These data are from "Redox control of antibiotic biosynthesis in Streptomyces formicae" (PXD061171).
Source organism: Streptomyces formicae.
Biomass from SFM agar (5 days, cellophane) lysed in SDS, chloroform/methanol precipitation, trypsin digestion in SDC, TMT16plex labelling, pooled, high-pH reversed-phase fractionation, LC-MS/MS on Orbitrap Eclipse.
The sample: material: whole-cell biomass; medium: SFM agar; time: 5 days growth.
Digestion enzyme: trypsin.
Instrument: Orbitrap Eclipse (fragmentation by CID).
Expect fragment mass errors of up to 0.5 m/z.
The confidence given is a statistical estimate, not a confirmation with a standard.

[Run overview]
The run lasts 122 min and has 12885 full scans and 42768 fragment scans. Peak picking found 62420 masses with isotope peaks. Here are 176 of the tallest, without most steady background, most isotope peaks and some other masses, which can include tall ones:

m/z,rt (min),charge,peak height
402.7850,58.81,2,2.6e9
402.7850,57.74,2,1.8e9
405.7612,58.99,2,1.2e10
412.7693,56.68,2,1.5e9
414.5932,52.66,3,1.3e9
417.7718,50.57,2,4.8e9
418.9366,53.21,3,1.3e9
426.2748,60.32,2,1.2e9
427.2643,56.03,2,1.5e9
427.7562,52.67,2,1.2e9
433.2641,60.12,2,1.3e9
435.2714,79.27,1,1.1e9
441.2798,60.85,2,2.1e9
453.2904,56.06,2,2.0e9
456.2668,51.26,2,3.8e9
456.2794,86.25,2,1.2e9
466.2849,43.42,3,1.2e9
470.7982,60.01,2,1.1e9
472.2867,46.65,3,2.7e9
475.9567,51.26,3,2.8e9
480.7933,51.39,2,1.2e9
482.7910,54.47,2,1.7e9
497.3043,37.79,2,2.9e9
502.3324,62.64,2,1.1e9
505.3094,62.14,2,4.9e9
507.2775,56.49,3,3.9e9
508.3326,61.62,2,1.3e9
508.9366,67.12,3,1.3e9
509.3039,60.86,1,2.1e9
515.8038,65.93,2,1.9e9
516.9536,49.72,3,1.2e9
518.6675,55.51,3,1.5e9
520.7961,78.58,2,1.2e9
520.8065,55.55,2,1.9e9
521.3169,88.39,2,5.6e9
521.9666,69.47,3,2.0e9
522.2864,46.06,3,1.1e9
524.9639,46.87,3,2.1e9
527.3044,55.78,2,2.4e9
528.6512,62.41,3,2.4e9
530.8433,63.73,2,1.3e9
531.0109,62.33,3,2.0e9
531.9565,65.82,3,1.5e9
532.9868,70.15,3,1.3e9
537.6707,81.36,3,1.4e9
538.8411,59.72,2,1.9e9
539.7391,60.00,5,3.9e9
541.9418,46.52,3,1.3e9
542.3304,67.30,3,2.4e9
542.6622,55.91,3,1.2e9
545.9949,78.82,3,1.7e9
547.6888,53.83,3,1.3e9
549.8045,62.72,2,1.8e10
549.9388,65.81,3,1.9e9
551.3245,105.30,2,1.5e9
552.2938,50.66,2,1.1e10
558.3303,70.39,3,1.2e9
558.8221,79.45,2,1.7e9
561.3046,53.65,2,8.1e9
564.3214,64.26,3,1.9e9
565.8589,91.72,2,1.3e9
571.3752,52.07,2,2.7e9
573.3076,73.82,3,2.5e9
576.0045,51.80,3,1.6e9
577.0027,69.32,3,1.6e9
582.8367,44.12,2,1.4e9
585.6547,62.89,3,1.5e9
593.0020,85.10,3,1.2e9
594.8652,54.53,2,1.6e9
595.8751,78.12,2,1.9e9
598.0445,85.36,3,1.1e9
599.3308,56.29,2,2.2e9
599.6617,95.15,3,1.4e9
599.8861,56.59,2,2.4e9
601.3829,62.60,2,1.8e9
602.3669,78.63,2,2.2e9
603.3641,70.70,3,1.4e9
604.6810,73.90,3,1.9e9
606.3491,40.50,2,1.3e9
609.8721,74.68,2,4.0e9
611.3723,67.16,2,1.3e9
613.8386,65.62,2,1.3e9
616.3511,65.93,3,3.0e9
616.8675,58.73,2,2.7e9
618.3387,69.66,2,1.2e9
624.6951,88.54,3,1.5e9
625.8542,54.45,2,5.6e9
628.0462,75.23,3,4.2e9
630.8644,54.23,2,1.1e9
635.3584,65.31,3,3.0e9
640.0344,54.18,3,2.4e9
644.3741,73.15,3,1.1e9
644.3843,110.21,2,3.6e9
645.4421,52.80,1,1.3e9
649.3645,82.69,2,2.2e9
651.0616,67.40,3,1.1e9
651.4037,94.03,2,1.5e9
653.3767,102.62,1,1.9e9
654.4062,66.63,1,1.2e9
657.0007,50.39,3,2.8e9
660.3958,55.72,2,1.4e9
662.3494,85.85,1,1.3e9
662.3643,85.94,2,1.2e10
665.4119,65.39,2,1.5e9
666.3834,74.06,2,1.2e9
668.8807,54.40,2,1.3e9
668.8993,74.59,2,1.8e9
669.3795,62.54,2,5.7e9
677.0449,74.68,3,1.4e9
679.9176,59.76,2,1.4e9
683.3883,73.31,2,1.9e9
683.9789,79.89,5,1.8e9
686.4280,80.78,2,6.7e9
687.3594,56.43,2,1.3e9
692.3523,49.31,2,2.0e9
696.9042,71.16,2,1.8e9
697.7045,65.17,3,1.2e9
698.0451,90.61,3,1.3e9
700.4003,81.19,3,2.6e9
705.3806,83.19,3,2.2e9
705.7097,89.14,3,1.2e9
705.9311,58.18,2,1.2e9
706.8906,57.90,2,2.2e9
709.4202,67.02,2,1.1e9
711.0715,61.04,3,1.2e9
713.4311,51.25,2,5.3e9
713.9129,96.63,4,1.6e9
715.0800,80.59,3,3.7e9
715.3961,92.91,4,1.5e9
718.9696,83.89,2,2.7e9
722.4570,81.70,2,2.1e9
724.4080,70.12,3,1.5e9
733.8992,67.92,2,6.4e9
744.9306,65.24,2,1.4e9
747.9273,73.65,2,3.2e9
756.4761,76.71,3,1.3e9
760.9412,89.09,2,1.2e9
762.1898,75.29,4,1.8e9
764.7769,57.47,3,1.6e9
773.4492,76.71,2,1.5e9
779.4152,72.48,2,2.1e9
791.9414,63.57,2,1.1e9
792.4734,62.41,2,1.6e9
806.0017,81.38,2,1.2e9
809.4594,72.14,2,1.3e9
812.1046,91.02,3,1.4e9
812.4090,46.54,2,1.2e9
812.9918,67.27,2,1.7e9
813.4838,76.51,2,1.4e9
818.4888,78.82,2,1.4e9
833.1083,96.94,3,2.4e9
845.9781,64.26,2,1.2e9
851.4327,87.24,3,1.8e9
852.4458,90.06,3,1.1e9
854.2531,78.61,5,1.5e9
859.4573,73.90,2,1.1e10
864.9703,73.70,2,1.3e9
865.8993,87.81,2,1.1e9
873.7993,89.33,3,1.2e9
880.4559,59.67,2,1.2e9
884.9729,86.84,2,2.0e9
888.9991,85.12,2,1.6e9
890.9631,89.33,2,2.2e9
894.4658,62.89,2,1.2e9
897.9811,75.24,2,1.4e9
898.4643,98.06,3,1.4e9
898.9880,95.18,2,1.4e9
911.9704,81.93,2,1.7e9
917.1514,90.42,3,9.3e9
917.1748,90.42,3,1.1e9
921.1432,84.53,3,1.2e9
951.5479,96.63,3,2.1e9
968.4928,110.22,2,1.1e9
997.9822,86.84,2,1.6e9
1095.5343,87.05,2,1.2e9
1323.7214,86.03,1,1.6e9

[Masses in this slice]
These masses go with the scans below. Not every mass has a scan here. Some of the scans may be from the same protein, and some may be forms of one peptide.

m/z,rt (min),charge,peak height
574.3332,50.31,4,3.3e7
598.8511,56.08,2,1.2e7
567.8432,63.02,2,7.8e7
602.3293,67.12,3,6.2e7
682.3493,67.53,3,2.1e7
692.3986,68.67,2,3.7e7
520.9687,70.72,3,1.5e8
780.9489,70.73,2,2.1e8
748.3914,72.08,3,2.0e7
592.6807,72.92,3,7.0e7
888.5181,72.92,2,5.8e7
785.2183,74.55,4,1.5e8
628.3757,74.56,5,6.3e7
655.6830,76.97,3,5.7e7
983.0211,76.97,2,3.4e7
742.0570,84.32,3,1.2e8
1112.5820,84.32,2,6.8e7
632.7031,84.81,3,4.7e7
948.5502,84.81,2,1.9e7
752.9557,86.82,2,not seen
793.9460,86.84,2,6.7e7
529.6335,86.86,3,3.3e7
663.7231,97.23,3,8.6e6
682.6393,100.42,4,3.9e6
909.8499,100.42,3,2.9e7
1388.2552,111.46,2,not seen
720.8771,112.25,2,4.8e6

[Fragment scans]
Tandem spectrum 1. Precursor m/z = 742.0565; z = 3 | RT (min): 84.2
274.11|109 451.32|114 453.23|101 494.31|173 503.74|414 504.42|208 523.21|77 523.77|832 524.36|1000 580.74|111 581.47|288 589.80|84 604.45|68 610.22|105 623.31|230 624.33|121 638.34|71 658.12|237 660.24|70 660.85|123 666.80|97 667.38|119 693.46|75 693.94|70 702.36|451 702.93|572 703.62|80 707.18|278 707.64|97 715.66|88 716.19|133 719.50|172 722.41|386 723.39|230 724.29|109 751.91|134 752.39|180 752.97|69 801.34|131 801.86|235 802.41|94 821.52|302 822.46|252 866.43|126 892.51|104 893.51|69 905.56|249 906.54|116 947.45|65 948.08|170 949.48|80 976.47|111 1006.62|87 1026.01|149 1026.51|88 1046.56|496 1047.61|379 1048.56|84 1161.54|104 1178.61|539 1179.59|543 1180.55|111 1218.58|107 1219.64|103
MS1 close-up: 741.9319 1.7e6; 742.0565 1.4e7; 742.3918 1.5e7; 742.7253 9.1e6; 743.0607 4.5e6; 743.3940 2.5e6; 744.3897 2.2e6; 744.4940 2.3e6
Fragment annotation: 274.11 y2 | 494.31 y4 | 623.31 y5 | 722.41 y6 | 821.52 y7 | 892.51 y8 | 949.48 y9 | 1046.56 y10 | 523.77 y10(2+) | 1161.54 y11 | 581.47 y11(2+) | 1218.58 y12 | 660.24 y13(2+) | 604.45 b3 | 719.50 b4 | 905.56 b5 | 1006.62 b6 | 1178.61 b8 | 638.34 b9(2+) | 666.80 b10(2+) | 702.36 b11(2+) | 752.39 b12(2+) | 947.45 b15(2+) | 693.46 b11-H2O(2+) | 624.33 y5 M+1 | 723.39 y6 M+1 | 893.51 y8 M+1 | 906.54 b5 M+1 | 1047.61 y10 M+1 | 1219.64 y12 M+1
What it could be:
1) [TMTpro]-VVTDWTGDPGAVVEYGVR, probability 99%
Protein: MaoC family protein (KY5_4770, A0A291QDZ2)

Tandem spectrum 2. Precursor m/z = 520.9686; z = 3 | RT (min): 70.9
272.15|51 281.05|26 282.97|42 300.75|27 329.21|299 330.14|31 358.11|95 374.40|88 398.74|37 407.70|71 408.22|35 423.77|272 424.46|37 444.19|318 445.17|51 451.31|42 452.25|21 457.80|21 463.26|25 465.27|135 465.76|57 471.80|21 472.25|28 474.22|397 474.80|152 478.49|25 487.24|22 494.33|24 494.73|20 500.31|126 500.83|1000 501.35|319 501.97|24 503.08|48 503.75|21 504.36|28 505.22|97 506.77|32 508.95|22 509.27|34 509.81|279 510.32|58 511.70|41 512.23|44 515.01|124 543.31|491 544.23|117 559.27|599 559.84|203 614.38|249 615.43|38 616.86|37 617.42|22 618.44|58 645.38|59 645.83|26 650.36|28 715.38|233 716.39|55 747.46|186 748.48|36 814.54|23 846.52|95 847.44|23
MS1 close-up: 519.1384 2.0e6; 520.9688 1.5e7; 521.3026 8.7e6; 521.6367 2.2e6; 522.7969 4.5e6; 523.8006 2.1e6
Fragment annotation: 272.15 y2 | 329.21 y3 | 444.19 y4 | 543.31 y5 | 614.38 y6 | 715.38 y7 | 358.11 y7(2+) | 814.54 y8 | 407.70 y8(2+) | 472.25 y9(2+) | 505.22 b2 | 618.44 b3 | 747.46 b4 | 374.40 b4(2+) | 846.52 b5 | 423.77 b5(2+) | 474.22 b6(2+) | 509.81 b7(2+) | 559.27 b8(2+) | 465.27 b6-H2O(2+) | 500.83 b7-H2O(2+) | 515.01 p-H2O(3+) | 445.17 y4 M+1 | 544.23 y5 M+1 | 615.43 y6 M+1 | 716.39 y7 M+1 | 748.48 b4 M+1 | 847.44 b5 M+1
What it could be:
1) [TMTpro]-VTLEVTAVDGPR, probability 99%
Protein: Pyruvate kinase (KY5_1972c, A0A291Q5B4)

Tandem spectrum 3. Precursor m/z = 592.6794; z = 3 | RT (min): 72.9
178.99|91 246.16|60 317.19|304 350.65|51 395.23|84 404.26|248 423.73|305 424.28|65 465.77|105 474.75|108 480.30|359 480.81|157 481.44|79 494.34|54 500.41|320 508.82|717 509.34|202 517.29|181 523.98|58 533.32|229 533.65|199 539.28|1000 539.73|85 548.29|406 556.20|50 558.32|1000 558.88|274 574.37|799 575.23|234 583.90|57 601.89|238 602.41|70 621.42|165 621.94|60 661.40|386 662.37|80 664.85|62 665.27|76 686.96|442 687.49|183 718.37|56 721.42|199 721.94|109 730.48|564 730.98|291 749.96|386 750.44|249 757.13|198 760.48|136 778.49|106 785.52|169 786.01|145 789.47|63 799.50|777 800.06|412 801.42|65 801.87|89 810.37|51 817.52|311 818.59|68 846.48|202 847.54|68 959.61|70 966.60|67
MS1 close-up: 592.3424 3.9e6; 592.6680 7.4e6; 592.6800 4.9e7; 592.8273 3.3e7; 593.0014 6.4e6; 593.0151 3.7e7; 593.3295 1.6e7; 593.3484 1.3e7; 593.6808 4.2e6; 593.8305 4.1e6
Fragment annotation: 246.16 y2 | 317.19 y3 | 404.26 y4 | 517.29 y5 | 574.37 y6 | 661.40 y7 | 760.48 y8 | 817.52 y9 | 465.77 y10(2+) | 494.34 y11(2+) | 718.37 b4 | 789.47 b5 | 395.23 b5(2+) | 846.48 b6 | 959.61 b7 | 508.82 b8(2+) | 558.32 b9(2+) | 601.89 b10(2+) | 686.96 b12(2+) | 730.48 b13(2+) | 801.87 b15(2+) | 721.42 b13-H2O(2+) | 757.13 b14-H2O(2+) | 575.23 y6 M+1 | 662.37 y7 M+1 | 818.59 y9 M+1 | 847.54 b6 M+1
What it could be:
1) [TMTpro]-NVTVAGLGVSGISAAR, probability 99%
Protein: UDP-N-acetylmuramoylalanine--D-glutamate ligase (murD, A0A291Q6L4)

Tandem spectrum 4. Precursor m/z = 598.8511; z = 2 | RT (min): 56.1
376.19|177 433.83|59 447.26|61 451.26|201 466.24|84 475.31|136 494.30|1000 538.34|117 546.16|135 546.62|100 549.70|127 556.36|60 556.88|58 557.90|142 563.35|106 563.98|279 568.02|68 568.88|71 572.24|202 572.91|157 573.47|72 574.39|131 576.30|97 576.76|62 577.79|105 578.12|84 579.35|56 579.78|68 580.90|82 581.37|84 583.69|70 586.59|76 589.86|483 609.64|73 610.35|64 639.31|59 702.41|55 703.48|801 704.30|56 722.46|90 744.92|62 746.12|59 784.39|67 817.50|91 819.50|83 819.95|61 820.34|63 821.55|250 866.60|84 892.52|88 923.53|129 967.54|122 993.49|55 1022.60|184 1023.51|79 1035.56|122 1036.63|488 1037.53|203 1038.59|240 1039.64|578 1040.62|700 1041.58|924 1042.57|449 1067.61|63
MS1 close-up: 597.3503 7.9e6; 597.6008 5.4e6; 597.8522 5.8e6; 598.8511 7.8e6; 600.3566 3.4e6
Against scan 1, this peptide measures about 1027.46 Da lighter. Recurring here: that scan's y4, y6 and y7.
Fragment annotation: 494.30 y4 | 722.46 y6 | 821.55 y7 | 376.19 b1 | 475.31 b2 | 574.39 b3 | 703.48 b4 | 866.60 b5 | 923.53 b6 | 1022.60 b7 | 556.36 b3-H2O | 447.26 a2 | 589.86 p-H2O(2+) | 1023.51 b7 M+1
What it could be:
1) [TMTpro]-AVVEYGVR, probability 98%
Protein: MaoC family protein (KY5_4770, A0A291QDZ2)

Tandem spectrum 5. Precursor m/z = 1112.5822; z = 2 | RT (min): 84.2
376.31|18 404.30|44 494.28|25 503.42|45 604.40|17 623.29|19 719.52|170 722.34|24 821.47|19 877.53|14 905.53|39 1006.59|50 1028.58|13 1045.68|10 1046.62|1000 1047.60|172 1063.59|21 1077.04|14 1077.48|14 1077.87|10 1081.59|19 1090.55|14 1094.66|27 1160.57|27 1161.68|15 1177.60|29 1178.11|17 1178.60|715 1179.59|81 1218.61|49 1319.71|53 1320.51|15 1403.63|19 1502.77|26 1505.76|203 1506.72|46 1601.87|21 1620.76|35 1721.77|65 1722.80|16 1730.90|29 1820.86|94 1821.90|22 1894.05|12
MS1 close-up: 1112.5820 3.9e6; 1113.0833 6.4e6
The same neutral mass as scan 1, at another charge and at about the same time. The peaks in common include that scan's b6, b8, y4, y5, y6, y7, y10 and y12.
Fragment annotation: 494.28 y4 | 623.29 y5 | 722.34 y6 | 821.47 y7 | 1046.62 y10 | 1218.61 y12 | 1319.71 y13 | 1505.76 y14 | 1620.76 y15 | 1721.77 y16 | 1820.86 y17 | 404.30 b1 | 503.42 b2 | 604.40 b3 | 719.52 b4 | 905.53 b5 | 1006.59 b6 | 1063.59 b7 | 1178.60 b8 | 1403.63 b11 | 1502.77 b12 | 1601.87 b13 | 1730.90 b14 | 1894.05 b15 | 1028.58 y10-H2O | 1160.57 b8-H2O | 376.31 a1 | 1047.60 y10 M+1 | 1179.59 b8 M+1 | 1506.72 y14 M+1 | 1722.80 y16 M+1 | 1821.90 y17 M+1
What it could be:
1) [TMTpro]-VVTDWTGDPGAVVEYGVR, probability 99%
Protein: MaoC family protein (KY5_4770, A0A291QDZ2)

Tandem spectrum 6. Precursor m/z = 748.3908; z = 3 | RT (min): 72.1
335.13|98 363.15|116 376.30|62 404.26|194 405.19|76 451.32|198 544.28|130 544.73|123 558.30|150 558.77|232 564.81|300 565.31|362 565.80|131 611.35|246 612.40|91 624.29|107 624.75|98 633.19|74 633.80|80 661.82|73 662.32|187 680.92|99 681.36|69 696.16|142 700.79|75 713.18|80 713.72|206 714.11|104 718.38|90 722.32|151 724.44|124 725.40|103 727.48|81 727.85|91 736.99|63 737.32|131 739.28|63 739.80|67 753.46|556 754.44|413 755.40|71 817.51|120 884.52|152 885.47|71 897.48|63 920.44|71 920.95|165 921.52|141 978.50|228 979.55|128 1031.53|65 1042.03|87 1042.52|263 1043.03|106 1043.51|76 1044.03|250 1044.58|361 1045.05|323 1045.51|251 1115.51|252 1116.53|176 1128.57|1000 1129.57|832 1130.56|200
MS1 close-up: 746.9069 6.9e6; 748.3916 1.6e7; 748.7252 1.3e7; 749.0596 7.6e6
Fragment annotation: 451.32 y1 | 611.35 y2 | 724.44 y3 | 884.52 y4 | 1031.53 y5 | 1128.57 y6 | 564.81 y6(2+) | 633.80 y7(2+) | 662.32 y8(2+) | 920.95 y13(2+) | 404.26 b1 | 753.46 b4 | 921.52 b6 | 978.50 b7 | 1115.51 b8 | 558.77 b8(2+) | 736.99 y10-H2O(2+) | 376.30 a1 | 612.40 y2 M+1 | 885.47 y4 M+1 | 979.55 b7 M+1 | 1116.53 b8 M+1 | 1129.57 y6 M+1
What it could be:
1) [TMTpro]-VYADPAGHPFC[Carbamidomethyl]LC[Carbamidomethyl]K[TMTpro], probability 99%
Protein: Glyoxalase/bleomycin resistance protein/dioxygenase (KY5_3215c, A0A291Q9S7)

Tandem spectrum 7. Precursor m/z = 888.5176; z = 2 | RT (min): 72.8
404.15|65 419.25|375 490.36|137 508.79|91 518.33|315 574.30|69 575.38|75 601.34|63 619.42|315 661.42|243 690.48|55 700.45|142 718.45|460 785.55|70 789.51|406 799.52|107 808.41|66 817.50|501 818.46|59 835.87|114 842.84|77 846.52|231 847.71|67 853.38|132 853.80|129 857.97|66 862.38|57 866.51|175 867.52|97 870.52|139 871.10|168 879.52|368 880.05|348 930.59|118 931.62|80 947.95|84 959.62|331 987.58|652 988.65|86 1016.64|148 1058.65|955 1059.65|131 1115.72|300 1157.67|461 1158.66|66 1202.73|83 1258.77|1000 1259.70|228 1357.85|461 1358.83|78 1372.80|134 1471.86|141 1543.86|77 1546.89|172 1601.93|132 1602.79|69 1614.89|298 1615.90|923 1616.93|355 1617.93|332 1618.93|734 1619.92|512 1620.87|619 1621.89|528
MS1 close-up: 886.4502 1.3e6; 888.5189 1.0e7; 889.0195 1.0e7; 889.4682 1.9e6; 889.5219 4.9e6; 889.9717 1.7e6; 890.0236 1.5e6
The same neutral mass as scan 3, at another charge and at about the same time. Recurring here: scan 3's b4, b5, b6, b7, y4, y6, y7 and y9.
Fragment annotation: 404.15 y4 | 574.30 y6 | 661.42 y7 | 817.50 y9 | 930.59 y10 | 987.58 y11 | 1058.65 y12 | 1157.67 y13 | 1258.77 y14 | 1357.85 y15 | 419.25 b1 | 518.33 b2 | 619.42 b3 | 718.45 b4 | 789.51 b5 | 846.52 b6 | 959.62 b7 | 1016.64 b8 | 1115.72 b9 | 1202.73 b10 | 1372.80 b12 | 1601.93 b15 | 799.52 y9-H2O | 601.34 b3-H2O | 700.45 b4-H2O | 490.36 a2 | 690.48 a4 | 879.52 p-H2O(2+) | 847.71 b6 M+1 | 988.65 y11 M+1 | 1059.65 y12 M+1 | 1158.66 y13 M+1 | 1358.83 y15 M+1 | 1602.79 b15 M+1
What it could be:
1) [TMTpro]-NVTVAGLGVSGISAAR, probability 99%
Protein: UDP-N-acetylmuramoylalanine--D-glutamate ligase (murD, A0A291Q6L4)

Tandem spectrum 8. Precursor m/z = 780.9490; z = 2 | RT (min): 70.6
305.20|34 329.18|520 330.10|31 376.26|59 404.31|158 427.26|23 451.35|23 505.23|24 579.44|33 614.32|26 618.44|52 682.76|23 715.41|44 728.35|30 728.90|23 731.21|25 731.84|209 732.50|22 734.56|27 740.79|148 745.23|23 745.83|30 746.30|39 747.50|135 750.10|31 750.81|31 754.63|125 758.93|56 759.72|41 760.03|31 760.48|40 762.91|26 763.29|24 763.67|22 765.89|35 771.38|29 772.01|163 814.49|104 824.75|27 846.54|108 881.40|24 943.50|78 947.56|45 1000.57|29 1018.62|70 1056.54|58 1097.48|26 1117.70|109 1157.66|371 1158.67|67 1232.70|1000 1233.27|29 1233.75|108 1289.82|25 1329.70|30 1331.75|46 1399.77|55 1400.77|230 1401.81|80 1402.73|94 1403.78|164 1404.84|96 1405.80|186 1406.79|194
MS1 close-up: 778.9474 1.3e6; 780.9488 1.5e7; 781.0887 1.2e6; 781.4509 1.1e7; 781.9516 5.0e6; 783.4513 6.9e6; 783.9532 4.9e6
Same neutral mass as scan 2, at another charge and at about the same time. Shared peaks include that scan's b2, b3, b4, b5, y3, y6, y7 and y8.
Fragment annotation: 329.18 y3 | 614.32 y6 | 715.41 y7 | 814.49 y8 | 943.50 y9 | 1056.54 y10 | 1157.66 y11 | 579.44 y11(2+) | 404.31 b1 | 505.23 b2 | 618.44 b3 | 747.50 b4 | 846.54 b5 | 947.56 b6 | 1018.62 b7 | 1117.70 b8 | 1232.70 b9 | 1289.82 b10 | 427.26 y4-NH3 | 1000.57 b7-H2O | 376.26 a1 | 772.01 p-H2O(2+) | 1158.67 y11 M+1
What it could be:
1) [TMTpro]-VTLEVTAVDGPR, probability 99%
Protein: Pyruvate kinase (KY5_1972c, A0A291Q5B4)

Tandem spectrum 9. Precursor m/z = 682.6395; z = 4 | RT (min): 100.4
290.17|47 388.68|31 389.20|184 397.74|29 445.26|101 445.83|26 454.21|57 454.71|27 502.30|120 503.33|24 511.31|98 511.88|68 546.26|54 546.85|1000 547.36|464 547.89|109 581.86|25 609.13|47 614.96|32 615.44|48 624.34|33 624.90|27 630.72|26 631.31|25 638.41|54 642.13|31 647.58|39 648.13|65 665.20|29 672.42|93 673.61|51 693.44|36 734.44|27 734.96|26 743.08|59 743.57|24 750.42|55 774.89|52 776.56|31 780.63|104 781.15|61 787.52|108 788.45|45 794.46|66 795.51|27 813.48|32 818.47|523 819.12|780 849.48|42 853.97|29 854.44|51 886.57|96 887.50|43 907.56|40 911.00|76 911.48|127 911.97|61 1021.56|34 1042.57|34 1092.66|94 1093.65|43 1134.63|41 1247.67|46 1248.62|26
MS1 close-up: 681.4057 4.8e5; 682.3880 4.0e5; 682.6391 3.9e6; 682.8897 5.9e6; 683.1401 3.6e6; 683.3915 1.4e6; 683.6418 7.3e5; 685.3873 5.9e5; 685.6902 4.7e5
Fragment annotation: 290.17 y2 | 389.20 y3 | 502.30 y4 | 615.44 y5 | 672.42 y6 | 787.52 y7 | 886.57 y8 | 1042.57 y10 | 734.44 y14(2+) | 818.47 y16(2+) | 853.97 y17(2+) | 911.48 y18(2+) | 693.44 b4 | 794.46 b5 | 907.56 b6 | 1021.56 b7 | 511.31 b7(2+) | 1092.66 b8 | 546.85 b8(2+) | 776.56 b5-H2O | 503.33 y4 M+1 | 673.61 y6 M+1 | 788.45 y7 M+1 | 795.51 b5 M+1 | 887.50 y8 M+1 | 1093.65 b8 M+1
What it could be:
1) [TMTpro]-AIGFTLNAPAPSQLGVVDGILVDR, probability 99%
Protein: UDP-N-acetylmuramoylalanine--D-glutamate ligase (murD, A0A291Q6L4)

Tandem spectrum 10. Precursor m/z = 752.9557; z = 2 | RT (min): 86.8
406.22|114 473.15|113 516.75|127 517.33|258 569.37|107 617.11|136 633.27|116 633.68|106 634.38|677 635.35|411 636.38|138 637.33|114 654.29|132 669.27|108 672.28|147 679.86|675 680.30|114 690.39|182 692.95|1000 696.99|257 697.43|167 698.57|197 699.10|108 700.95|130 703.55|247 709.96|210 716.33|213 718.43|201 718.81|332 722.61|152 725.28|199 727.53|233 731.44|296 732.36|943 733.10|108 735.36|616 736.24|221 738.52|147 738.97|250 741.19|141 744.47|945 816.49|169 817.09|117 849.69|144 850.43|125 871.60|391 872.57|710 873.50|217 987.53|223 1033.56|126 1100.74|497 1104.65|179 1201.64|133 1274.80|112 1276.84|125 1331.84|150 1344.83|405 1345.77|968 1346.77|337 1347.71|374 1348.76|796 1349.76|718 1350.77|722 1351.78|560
Fragment annotation: 473.15 y5 | 871.60 y9 | 406.22 b1 | 634.38 b3
What it could be:
1) [TMTpro]-TLDLTLAAVAGR, probability 90%
Protein: Transcriptional regulator, XRE family (KY5_0919c, A0A291Q367)

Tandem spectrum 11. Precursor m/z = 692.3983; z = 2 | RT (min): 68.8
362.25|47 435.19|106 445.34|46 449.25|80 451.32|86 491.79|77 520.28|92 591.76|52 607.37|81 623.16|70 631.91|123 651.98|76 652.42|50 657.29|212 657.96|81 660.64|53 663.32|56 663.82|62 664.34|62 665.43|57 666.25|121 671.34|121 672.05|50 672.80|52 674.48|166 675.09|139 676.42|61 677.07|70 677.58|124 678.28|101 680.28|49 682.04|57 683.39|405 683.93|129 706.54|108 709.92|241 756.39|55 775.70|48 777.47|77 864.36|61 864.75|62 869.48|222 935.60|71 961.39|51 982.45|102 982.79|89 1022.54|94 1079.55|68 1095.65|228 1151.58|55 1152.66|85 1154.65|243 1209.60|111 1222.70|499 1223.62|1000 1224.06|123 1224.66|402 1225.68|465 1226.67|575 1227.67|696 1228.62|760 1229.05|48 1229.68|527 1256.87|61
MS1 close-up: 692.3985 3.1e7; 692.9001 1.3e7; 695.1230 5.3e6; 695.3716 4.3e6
Fragment annotation: 678.28 y6 | 777.47 y7 | 864.36 y8 | 935.60 y9 | 1022.54 y10 | 362.25 b1 | 449.25 b2 | 520.28 b3 | 607.37 b4 | 706.54 b5 | 869.48 b6 | 982.45 b7 | 1095.65 b8 | 1152.66 b9 | 1209.60 b10 | 683.39 p-H2O(2+)
What it could be:
1) [TMTpro]-GSASVYLLGGR, probability 99%
Protein: Heme ABC transporter, cell surface heme and hemoprotein receptor HmuT (KY5_2270, A0A291Q6W2)

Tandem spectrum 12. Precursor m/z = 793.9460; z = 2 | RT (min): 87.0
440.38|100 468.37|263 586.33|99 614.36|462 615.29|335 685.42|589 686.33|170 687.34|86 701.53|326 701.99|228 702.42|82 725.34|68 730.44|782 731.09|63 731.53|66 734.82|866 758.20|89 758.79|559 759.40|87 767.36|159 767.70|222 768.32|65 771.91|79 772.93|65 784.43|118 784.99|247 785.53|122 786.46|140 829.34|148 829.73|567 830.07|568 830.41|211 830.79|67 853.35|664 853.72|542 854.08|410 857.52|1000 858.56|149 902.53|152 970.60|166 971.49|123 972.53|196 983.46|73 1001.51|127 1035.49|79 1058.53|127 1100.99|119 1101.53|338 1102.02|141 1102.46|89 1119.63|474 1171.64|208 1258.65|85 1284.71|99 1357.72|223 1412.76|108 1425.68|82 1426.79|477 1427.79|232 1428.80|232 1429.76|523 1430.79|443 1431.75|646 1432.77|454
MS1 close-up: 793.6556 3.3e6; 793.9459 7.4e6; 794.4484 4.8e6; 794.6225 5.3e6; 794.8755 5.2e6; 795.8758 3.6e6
Fragment annotation: 586.33 y5 | 685.42 y6 | 786.46 y7 | 857.52 y8 | 972.53 y9 | 1119.63 y10 | 468.37 b1 | 730.44 b3 | 902.53 b5 | 1001.51 b6 | 1058.53 b7 | 1171.64 b8 | 1284.71 b9 | 1412.76 b10 | 983.46 b6-H2O | 440.38 a1 | 784.99 p-H2O(2+) | 686.33 y6 M+1 | 858.56 y8 M+1
What it could be:
1) [TMTpro]-YFDATVGLLQR, probability 99%
Protein: UPF0309 protein KY5_3570c (KY5_3570c, A0A291QAJ9)

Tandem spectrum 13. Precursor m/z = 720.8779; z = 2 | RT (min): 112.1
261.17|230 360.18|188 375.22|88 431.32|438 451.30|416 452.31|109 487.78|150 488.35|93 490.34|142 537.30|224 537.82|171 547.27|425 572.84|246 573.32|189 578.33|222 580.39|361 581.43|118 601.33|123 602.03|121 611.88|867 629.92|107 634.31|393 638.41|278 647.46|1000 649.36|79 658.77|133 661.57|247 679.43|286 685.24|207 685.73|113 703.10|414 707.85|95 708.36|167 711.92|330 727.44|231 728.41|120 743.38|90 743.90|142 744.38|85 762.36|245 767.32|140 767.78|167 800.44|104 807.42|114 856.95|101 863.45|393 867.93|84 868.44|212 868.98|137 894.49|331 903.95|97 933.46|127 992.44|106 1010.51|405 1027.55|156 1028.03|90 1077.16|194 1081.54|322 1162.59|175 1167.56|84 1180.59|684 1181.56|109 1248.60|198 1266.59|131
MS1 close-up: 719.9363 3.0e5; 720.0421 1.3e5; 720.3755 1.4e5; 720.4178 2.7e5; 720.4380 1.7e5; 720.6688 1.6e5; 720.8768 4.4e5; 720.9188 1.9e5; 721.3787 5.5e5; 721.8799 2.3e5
Fragment annotation: 375.22 y3 | 490.34 y4 | 547.27 y5 | 634.31 y6 | 762.36 y7 | 863.45 y8 | 1010.51 y9 | 1081.54 y10 | 1180.59 y11 | 647.46 y12(2+) | 261.17 b2 | 360.18 b3 | 431.32 b4 | 578.33 b5 | 679.43 b6 | 807.42 b7 | 894.49 b8 | 1167.56 b11 | 1266.59 b12 | 992.44 y9-H2O | 1162.59 y11-H2O | 933.46 b9-H2O | 1248.60 b12-H2O | 711.92 p-H2O(2+) | 1181.56 y11 M+1
What it could be:
1) FLVAFTQSGDTVR, probability 99%
Protein: Pyruvate kinase (KY5_1972c, A0A291Q5B4)

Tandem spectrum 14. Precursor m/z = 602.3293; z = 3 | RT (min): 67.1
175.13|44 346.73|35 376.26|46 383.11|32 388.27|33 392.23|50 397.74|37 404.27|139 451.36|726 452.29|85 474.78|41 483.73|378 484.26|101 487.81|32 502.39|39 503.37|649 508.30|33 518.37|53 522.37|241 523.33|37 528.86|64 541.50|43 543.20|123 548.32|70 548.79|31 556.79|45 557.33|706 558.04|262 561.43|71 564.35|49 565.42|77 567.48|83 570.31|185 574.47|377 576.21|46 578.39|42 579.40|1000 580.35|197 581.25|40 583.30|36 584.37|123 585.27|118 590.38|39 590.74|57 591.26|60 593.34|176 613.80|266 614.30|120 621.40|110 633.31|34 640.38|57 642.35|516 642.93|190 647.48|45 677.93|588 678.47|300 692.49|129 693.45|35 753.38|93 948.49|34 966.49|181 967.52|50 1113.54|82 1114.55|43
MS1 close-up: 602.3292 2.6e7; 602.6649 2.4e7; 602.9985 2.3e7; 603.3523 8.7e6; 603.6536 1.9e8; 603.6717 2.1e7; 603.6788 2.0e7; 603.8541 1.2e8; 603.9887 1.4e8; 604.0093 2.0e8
Fragment annotation: 451.36 y1 | 522.37 y2 | 579.40 y3 | 692.49 y4 | 346.73 y4(2+) | 376.26 b1 | 518.37 b3 | 647.48 b4 | 966.49 b7 | 483.73 b7(2+) | 1113.54 b8 | 557.33 b8(2+) | 613.80 b9(2+) | 642.35 b10(2+) | 677.93 b11(2+) | 561.43 y3-H2O | 948.49 b7-H2O | 474.78 b7-H2O(2+) | 548.32 b8-H2O(2+) | 633.31 b10-H2O(2+) | 452.29 y1 M+1 | 523.33 y2 M+1 | 580.35 y3 M+1 | 693.45 y4 M+1 | 967.52 b7 M+1 | 1114.55 b8 M+1
What it could be:
1) [TMTpro]-AAAEM[Oxidation]GDFLGAK[TMTpro], probability 99%
Protein: Pyruvate kinase (KY5_1972c, A0A291Q5B4)

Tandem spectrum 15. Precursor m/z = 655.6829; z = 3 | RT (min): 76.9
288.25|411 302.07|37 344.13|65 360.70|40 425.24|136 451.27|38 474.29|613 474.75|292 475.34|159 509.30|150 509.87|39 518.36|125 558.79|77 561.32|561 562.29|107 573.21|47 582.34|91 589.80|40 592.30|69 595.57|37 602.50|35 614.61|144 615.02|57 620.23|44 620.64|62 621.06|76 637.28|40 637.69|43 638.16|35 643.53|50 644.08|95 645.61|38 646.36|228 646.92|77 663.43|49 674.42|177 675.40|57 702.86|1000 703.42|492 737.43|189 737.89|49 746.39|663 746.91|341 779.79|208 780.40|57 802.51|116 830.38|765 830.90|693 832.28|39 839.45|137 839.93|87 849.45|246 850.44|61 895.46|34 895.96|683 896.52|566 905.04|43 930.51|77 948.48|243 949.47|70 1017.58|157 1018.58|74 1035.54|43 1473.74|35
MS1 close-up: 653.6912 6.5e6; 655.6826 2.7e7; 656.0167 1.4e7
Fragment annotation: 288.25 y2 | 474.29 y3 | 561.32 y4 | 674.42 y5 | 802.51 y6 | 1017.58 y8 | 558.79 y9(2+) | 592.30 b3 | 663.43 b4 | 849.45 b6 | 425.24 b6(2+) | 948.48 b7 | 474.75 b7(2+) | 1035.54 b8 | 518.36 b8(2+) | 582.34 b9(2+) | 646.36 b10(2+) | 702.86 b11(2+) | 746.39 b12(2+) | 839.45 b13(2+) | 895.96 b14(2+) | 614.61 y10-H2O(2+) | 1473.74 b12-H2O | 737.43 b12-H2O(2+) | 830.38 b13-H2O(2+) | 509.30 y8(2+) or b8-H2O(2+) | 562.29 y4 M+1 | 675.40 y5 M+1 | 850.44 b6 M+1 | 949.47 b7 M+1 | 1018.58 y8 M+1
What it could be:
1) [TMTpro]-SAEAGEVSQQLSWIR, probability 99%
Protein: N-formylglutamate deformylase (KY5_5109, A0A291QF31)

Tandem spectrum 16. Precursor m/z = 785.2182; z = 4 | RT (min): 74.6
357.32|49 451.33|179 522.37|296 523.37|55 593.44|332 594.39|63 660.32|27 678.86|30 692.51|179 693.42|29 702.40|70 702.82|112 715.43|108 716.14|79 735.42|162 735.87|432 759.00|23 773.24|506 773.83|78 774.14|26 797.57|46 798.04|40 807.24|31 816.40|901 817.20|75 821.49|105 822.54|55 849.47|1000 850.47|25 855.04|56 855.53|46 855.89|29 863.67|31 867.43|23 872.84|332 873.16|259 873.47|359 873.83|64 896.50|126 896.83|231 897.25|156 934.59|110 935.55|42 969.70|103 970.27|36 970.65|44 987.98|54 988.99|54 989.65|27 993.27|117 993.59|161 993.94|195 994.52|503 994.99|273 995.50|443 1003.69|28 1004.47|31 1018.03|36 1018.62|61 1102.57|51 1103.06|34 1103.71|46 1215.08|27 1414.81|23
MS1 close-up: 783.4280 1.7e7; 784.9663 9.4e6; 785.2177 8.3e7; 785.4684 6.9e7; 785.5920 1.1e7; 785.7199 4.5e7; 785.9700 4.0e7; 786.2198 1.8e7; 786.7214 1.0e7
Fragment annotation: 451.33 y1 | 522.37 y2 | 593.44 y3 | 692.51 y4 | 821.49 y5 | 934.59 y6 | 797.57 y10(2+) | 855.04 y11(2+) | 969.70 y13(2+) | 1103.71 b7 | 715.43 b10(2+) | 702.82 b14(3+) | 1102.57 b15(2+) | 735.87 b15(3+) | 816.40 b17(3+) | 849.47 b18(3+) | 872.84 b19(3+) | 773.24 b11(2+) or b16(3+) | 896.50 y20(3+) or b20(3+) | 523.37 y2 M+1 | 594.39 y3 M+1 | 693.42 y4 M+1 | 822.54 y5 M+1 | 935.55 y6 M+1
What it could be:
1) [TMTpro]-FTRPVVVPNDDK[TMTpro]GAVIEVAAK[TMTpro], probability 99%
Protein: MaoC family protein (KY5_4770, A0A291QDZ2)

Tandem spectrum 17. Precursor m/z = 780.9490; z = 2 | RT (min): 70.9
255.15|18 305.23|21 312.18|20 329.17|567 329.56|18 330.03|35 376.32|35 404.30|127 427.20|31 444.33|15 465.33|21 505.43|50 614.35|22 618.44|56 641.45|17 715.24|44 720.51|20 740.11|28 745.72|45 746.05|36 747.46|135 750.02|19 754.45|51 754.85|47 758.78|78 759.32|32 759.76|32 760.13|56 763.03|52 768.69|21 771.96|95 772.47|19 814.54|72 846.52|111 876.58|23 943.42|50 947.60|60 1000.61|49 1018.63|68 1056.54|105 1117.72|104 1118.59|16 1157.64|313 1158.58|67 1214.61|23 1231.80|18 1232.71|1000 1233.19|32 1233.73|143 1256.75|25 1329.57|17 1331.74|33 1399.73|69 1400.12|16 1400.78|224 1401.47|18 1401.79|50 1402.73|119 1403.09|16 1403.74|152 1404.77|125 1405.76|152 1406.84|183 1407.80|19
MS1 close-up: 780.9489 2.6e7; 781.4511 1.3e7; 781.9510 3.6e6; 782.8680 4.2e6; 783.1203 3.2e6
The same precursor as scan 8 and at about the same time. Recurring here: scan 8's b9, y3, y6, y7, y8, y9, y10 and y11.
Fragment annotation: 329.17 y3 | 444.33 y4 | 614.35 y6 | 715.24 y7 | 814.54 y8 | 943.42 y9 | 1056.54 y10 | 1157.64 y11 | 404.30 b1 | 505.43 b2 | 618.44 b3 | 747.46 b4 | 846.52 b5 | 947.60 b6 | 1018.63 b7 | 1117.72 b8 | 1232.71 b9 | 427.20 y4-NH3 | 1000.61 b7-H2O | 376.32 a1 | 771.96 p-H2O(2+) | 1118.59 b8 M+1 | 1158.58 y11 M+1
What it could be:
1) [TMTpro]-VTLEVTAVDGPR, probability 99%
Protein: Pyruvate kinase (KY5_1972c, A0A291Q5B4)

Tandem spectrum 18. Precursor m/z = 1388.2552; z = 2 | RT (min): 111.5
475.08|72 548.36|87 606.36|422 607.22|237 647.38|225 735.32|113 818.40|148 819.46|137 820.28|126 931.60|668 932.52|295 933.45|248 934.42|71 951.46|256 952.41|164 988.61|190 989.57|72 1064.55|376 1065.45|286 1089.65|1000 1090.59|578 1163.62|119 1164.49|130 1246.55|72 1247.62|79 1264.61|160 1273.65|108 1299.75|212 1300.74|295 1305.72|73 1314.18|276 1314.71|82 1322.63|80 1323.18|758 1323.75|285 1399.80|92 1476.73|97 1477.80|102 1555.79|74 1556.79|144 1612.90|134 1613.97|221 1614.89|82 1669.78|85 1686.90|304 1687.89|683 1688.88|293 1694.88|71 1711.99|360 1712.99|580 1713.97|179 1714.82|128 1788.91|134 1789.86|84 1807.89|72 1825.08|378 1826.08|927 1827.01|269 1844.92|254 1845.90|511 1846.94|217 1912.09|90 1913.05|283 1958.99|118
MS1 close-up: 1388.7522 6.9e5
Fragment annotation: 606.36 y5 | 735.32 y6 | 951.46 y8 | 1064.55 y9 | 1163.62 y10 | 1476.73 y13 | 1686.90 y15 | 1844.92 y17 | 548.36 b3 | 647.38 b4 | 818.40 b6 | 931.60 b7 | 988.61 b8 | 1089.65 b9 | 1299.75 b11 | 1612.90 b14 | 1711.99 b15 | 1825.08 b16 | 1912.09 b17 | 1694.88 b15-NH3 | 932.52 b7 M+1 | 952.41 y8 M+1 | 989.57 b8 M+1 | 1065.45 y9 M+1 | 1090.59 b9 M+1 | 1477.80 y13 M+1
What it could be:
1) [TMTpro]-TAAVGNIGTPIVDVVLSEEPYDVL, probability 99%
Protein: UDP-N-acetylmuramoylalanine--D-glutamate ligase (murD, A0A291Q6L4)

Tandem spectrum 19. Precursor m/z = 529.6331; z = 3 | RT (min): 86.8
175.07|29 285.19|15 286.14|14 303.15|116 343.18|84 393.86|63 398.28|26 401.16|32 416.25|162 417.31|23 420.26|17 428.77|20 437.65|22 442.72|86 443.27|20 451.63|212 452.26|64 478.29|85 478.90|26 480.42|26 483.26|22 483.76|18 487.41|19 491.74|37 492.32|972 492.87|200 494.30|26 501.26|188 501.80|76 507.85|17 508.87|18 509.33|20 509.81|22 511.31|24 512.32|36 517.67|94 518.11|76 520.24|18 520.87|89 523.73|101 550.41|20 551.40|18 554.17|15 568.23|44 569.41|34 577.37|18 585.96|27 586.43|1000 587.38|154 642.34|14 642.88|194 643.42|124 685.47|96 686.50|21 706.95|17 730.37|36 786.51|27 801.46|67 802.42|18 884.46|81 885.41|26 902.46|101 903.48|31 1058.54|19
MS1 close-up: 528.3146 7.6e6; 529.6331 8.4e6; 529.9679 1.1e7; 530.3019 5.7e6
The same neutral mass as scan 12, at another charge and at about the same time. Shared peaks include that scan's b3, b5, b7, y6 and y7.
Fragment annotation: 175.07 y1 | 303.15 y2 | 416.25 y3 | 685.47 y6 | 343.18 y6(2+) | 786.51 y7 | 393.86 y7(2+) | 730.37 b3 | 801.46 b4 | 902.46 b5 | 451.63 b5(2+) | 501.26 b6(2+) | 1058.54 b7 | 642.88 b9(2+) | 398.28 y3-H2O | 511.31 y4-H2O | 512.32 y4-NH3 | 884.46 b5-H2O | 442.72 b5-H2O(2+) | 492.32 b6-H2O(2+) | 520.87 b7-H2O(2+) | 586.43 y5 or b8(2+) | 523.73 p-H2O(3+) | 417.31 y3 M+1 | 686.50 y6 M+1 | 802.42 b4 M+1 | 885.41 b5-H2O M+1 | 903.48 b5 M+1
What it could be:
1) [TMTpro]-YFDATVGLLQR, probability 99%
Protein: UPF0309 protein KY5_3570c (KY5_3570c, A0A291QAJ9)

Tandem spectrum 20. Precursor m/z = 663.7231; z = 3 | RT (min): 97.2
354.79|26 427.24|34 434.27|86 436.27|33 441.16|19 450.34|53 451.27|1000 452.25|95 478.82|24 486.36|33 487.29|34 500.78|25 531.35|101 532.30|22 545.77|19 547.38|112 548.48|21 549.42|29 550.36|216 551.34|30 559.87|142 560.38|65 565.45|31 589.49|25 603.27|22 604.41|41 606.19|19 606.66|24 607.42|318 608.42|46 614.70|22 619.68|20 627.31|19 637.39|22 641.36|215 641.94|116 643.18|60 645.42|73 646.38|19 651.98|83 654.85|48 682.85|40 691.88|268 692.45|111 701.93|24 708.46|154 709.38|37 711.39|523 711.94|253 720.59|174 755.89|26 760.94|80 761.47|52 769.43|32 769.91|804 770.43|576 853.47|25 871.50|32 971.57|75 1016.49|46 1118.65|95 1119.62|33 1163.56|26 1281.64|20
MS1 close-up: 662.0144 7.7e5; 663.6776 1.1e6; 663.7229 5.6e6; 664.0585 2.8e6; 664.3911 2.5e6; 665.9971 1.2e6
Fragment annotation: 451.27 y1 | 550.36 y2 | 607.42 y3 | 708.46 y4 | 354.79 y4(2+) | 871.50 y5 | 436.27 y5(2+) | 531.35 b2 | 971.57 b6 | 486.36 b6(2+) | 1118.65 b7 | 559.87 b7(2+) | 1281.64 b8 | 641.36 b8(2+) | 691.88 b9(2+) | 720.59 b10(2+) | 769.91 b11(2+) | 434.27 y1-NH3 | 589.49 y3-H2O | 853.47 y5-H2O | 682.85 b9-H2O(2+) | 711.39 b10-H2O(2+) | 760.94 b11-H2O(2+) | 452.25 y1 M+1 | 532.30 b2 M+1 | 551.34 y2 M+1 | 608.42 y3 M+1 | 709.38 y4 M+1 | 1119.62 b7 M+1
What it could be:
1) [TMTpro]-LIPIDDFYTGVK[TMTpro], probability 99%
Protein: Xanthine dehydrogenase, FAD binding subunit (KY5_6395, A0A291QIY3)

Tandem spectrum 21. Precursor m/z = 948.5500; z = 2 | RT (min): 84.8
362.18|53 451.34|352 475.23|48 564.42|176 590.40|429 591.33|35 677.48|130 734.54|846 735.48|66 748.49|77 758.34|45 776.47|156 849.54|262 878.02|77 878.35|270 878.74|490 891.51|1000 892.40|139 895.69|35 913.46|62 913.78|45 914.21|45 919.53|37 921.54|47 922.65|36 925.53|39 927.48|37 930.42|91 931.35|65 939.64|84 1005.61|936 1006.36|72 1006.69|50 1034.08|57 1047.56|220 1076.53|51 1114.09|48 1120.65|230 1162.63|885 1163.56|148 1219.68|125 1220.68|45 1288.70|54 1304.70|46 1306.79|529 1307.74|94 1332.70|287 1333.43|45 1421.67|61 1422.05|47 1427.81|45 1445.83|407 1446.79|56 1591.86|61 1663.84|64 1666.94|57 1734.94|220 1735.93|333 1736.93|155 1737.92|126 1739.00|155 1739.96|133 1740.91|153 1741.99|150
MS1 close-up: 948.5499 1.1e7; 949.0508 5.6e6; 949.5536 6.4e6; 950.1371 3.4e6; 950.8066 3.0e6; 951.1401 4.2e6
Fragment annotation: 451.34 y1 | 564.42 y2 | 734.54 y4 | 849.54 y5 | 1005.61 y7 | 1120.65 y8 | 1306.79 y10 | 1421.67 y11 | 362.18 b1 | 590.40 b3 | 776.47 b5 | 891.51 b6 | 1047.56 b8 | 1162.63 b9 | 1332.70 b11 | 1445.83 b12 | 1288.70 y10-H2O | 758.34 b5-H2O | 930.42 b7-H2O | 1427.81 b12-H2O | 748.49 a5 | 1304.70 a11 | 677.48 y3 or b4 | 1219.68 b10 or y9 | 939.64 p-H2O(2+) | 591.33 b3 M+1 | 735.48 y4 M+1 | 892.40 b6 M+1 | 931.35 b7-H2O M+1 | 1163.56 b9 M+1 | 1307.74 y10 M+1 | 1446.79 b12 M+1
What it could be:
1) [TMTpro]-GLDSVDGVDGLLK[TMTpro], probability 99%
Protein: Heme ABC transporter, cell surface heme and hemoprotein receptor HmuT (KY5_2270, A0A291Q6W2)

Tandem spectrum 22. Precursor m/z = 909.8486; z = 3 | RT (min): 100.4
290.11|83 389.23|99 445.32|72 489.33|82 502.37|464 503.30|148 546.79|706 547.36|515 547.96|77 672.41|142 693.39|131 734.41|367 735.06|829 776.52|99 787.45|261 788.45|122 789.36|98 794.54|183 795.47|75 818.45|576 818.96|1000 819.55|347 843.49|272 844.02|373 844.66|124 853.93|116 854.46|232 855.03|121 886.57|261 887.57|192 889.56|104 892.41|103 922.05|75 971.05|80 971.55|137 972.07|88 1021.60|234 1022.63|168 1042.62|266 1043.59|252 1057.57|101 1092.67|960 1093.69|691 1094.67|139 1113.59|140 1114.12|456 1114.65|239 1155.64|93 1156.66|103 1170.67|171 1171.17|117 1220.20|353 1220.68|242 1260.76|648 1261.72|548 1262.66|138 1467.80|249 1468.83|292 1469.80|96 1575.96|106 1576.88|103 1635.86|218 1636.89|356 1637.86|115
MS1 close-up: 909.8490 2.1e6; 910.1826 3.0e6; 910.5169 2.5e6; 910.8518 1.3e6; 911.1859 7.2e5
Same neutral mass as scan 9, at another charge and at about the same time. Shared peaks include scan 9's y4, y6, y7, y8, y10, y14(2+), y16(2+) and y17(2+).
Fragment annotation: 290.11 y2 | 389.23 y3 | 502.37 y4 | 672.41 y6 | 787.45 y7 | 886.57 y8 | 1042.62 y10 | 1155.64 y11 | 1467.80 y14 | 734.41 y14(2+) | 1635.86 y16 | 818.45 y16(2+) | 854.46 y17(2+) | 489.33 b2 | 693.39 b4 | 794.54 b5 | 1021.60 b7 | 1092.67 b8 | 1260.76 b10 | 843.49 b14(2+) | 971.55 b17(2+) | 1057.57 b19(2+) | 1114.12 b20(2+) | 776.52 b5-H2O | 889.56 b6-H2O | 445.32 b6-H2O(2+) | 503.30 y4 M+1 | 788.45 y7 M+1 | 795.47 b5 M+1 | 1022.63 b7 M+1 | 1093.69 b8 M+1 | 1261.72 b10 M+1
What it could be:
1) [TMTpro]-AIGFTLNAPAPSQLGVVDGILVDR, probability 99%
Protein: UDP-N-acetylmuramoylalanine--D-glutamate ligase (murD, A0A291Q6L4)

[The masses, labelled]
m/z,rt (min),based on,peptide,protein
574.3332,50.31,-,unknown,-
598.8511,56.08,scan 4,[TMTpro]-AVVEYGVR,MaoC family protein (A0A291QDZ2)
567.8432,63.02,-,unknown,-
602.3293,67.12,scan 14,[TMTpro]-AAAEM[Oxidation]GDFLGAK[TMTpro],Pyruvate kinase (A0A291Q5B4)
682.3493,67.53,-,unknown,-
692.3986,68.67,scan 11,[TMTpro]-GSASVYLLGGR,"Heme ABC transporter, cell surface heme and hemoprotein receptor HmuT (A0A291Q6W2)"
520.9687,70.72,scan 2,[TMTpro]-VTLEVTAVDGPR,Pyruvate kinase (A0A291Q5B4)
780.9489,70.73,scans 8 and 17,[TMTpro]-VTLEVTAVDGPR,Pyruvate kinase (A0A291Q5B4)
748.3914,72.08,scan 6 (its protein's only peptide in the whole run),[TMTpro]-VYADPAGHPFC[Carbamidomethyl]LC[Carbamidomethyl]K[TMTpro],Glyoxalase/bleomycin resistance protein/dioxygenase (A0A291Q9S7) (rests on one peptide)
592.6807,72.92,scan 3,[TMTpro]-NVTVAGLGVSGISAAR,murD
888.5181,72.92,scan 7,[TMTpro]-NVTVAGLGVSGISAAR,murD
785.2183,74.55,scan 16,[TMTpro]-FTRPVVVPNDDK[TMTpro]GAVIEVAAK[TMTpro],MaoC family protein (A0A291QDZ2)
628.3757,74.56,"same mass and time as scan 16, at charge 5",[TMTpro]-FTRPVVVPNDDK[TMTpro]GAVIEVAAK[TMTpro],MaoC family protein (A0A291QDZ2)
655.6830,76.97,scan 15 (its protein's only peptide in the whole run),[TMTpro]-SAEAGEVSQQLSWIR,N-formylglutamate deformylase (A0A291QF31) (rests on one peptide)
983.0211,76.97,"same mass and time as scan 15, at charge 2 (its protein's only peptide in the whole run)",[TMTpro]-SAEAGEVSQQLSWIR,N-formylglutamate deformylase (A0A291QF31) (rests on one peptide)
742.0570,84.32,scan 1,[TMTpro]-VVTDWTGDPGAVVEYGVR,MaoC family protein (A0A291QDZ2)
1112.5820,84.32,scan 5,[TMTpro]-VVTDWTGDPGAVVEYGVR,MaoC family protein (A0A291QDZ2)
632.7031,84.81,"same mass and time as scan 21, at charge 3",[TMTpro]-GLDSVDGVDGLLK[TMTpro],"Heme ABC transporter, cell surface heme and hemoprotein receptor HmuT (A0A291Q6W2)"
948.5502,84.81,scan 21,[TMTpro]-GLDSVDGVDGLLK[TMTpro],"Heme ABC transporter, cell surface heme and hemoprotein receptor HmuT (A0A291Q6W2)"
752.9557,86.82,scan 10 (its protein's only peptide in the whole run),[TMTpro]-TLDLTLAAVAGR,"Transcriptional regulator, XRE family (A0A291Q367) (rests on one peptide)"
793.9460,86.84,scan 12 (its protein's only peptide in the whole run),[TMTpro]-YFDATVGLLQR,UPF0309 protein KY5_3570c (A0A291QAJ9) (rests on one peptide)
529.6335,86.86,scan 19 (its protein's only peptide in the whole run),[TMTpro]-YFDATVGLLQR,UPF0309 protein KY5_3570c (A0A291QAJ9) (rests on one peptide)
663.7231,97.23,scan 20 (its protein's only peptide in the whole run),[TMTpro]-LIPIDDFYTGVK[TMTpro],"Xanthine dehydrogenase, FAD binding subunit (A0A291QIY3) (rests on one peptide)"
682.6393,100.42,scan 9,[TMTpro]-AIGFTLNAPAPSQLGVVDGILVDR,murD
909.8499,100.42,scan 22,[TMTpro]-AIGFTLNAPAPSQLGVVDGILVDR,murD
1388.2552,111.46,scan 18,[TMTpro]-TAAVGNIGTPIVDVVLSEEPYDVL,murD
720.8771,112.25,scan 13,FLVAFTQSGDTVR,Pyruvate kinase (A0A291Q5B4)

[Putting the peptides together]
- Scans 1, 4, 5 and 16: 3 peptides of MaoC family protein (KY5_4770, A0A291QDZ2). These scans cover residues 70-108 of its 142 residues.
- Scans 2, 8, 13, 14 and 17: 3 peptides of Pyruvate kinase (KY5_1972c, A0A291Q5B4). These scans cover residues 129-140 and 361-385 of its 478 residues.
- Scans 3, 7, 9, 18 and 22: 3 peptides of UDP-N-acetylmuramoylalanine--D-glutamate ligase (murD, A0A291Q6L4). These scans cover residues 16-31, 148-171 and 249-272 of its 478 residues.
- Scans 11 and 21: 2 peptides of Heme ABC transporter, cell surface heme and hemoprotein receptor HmuT (KY5_2270, A0A291Q6W2). These scans cover residues 221-231 and 279-291 of its 337 residues.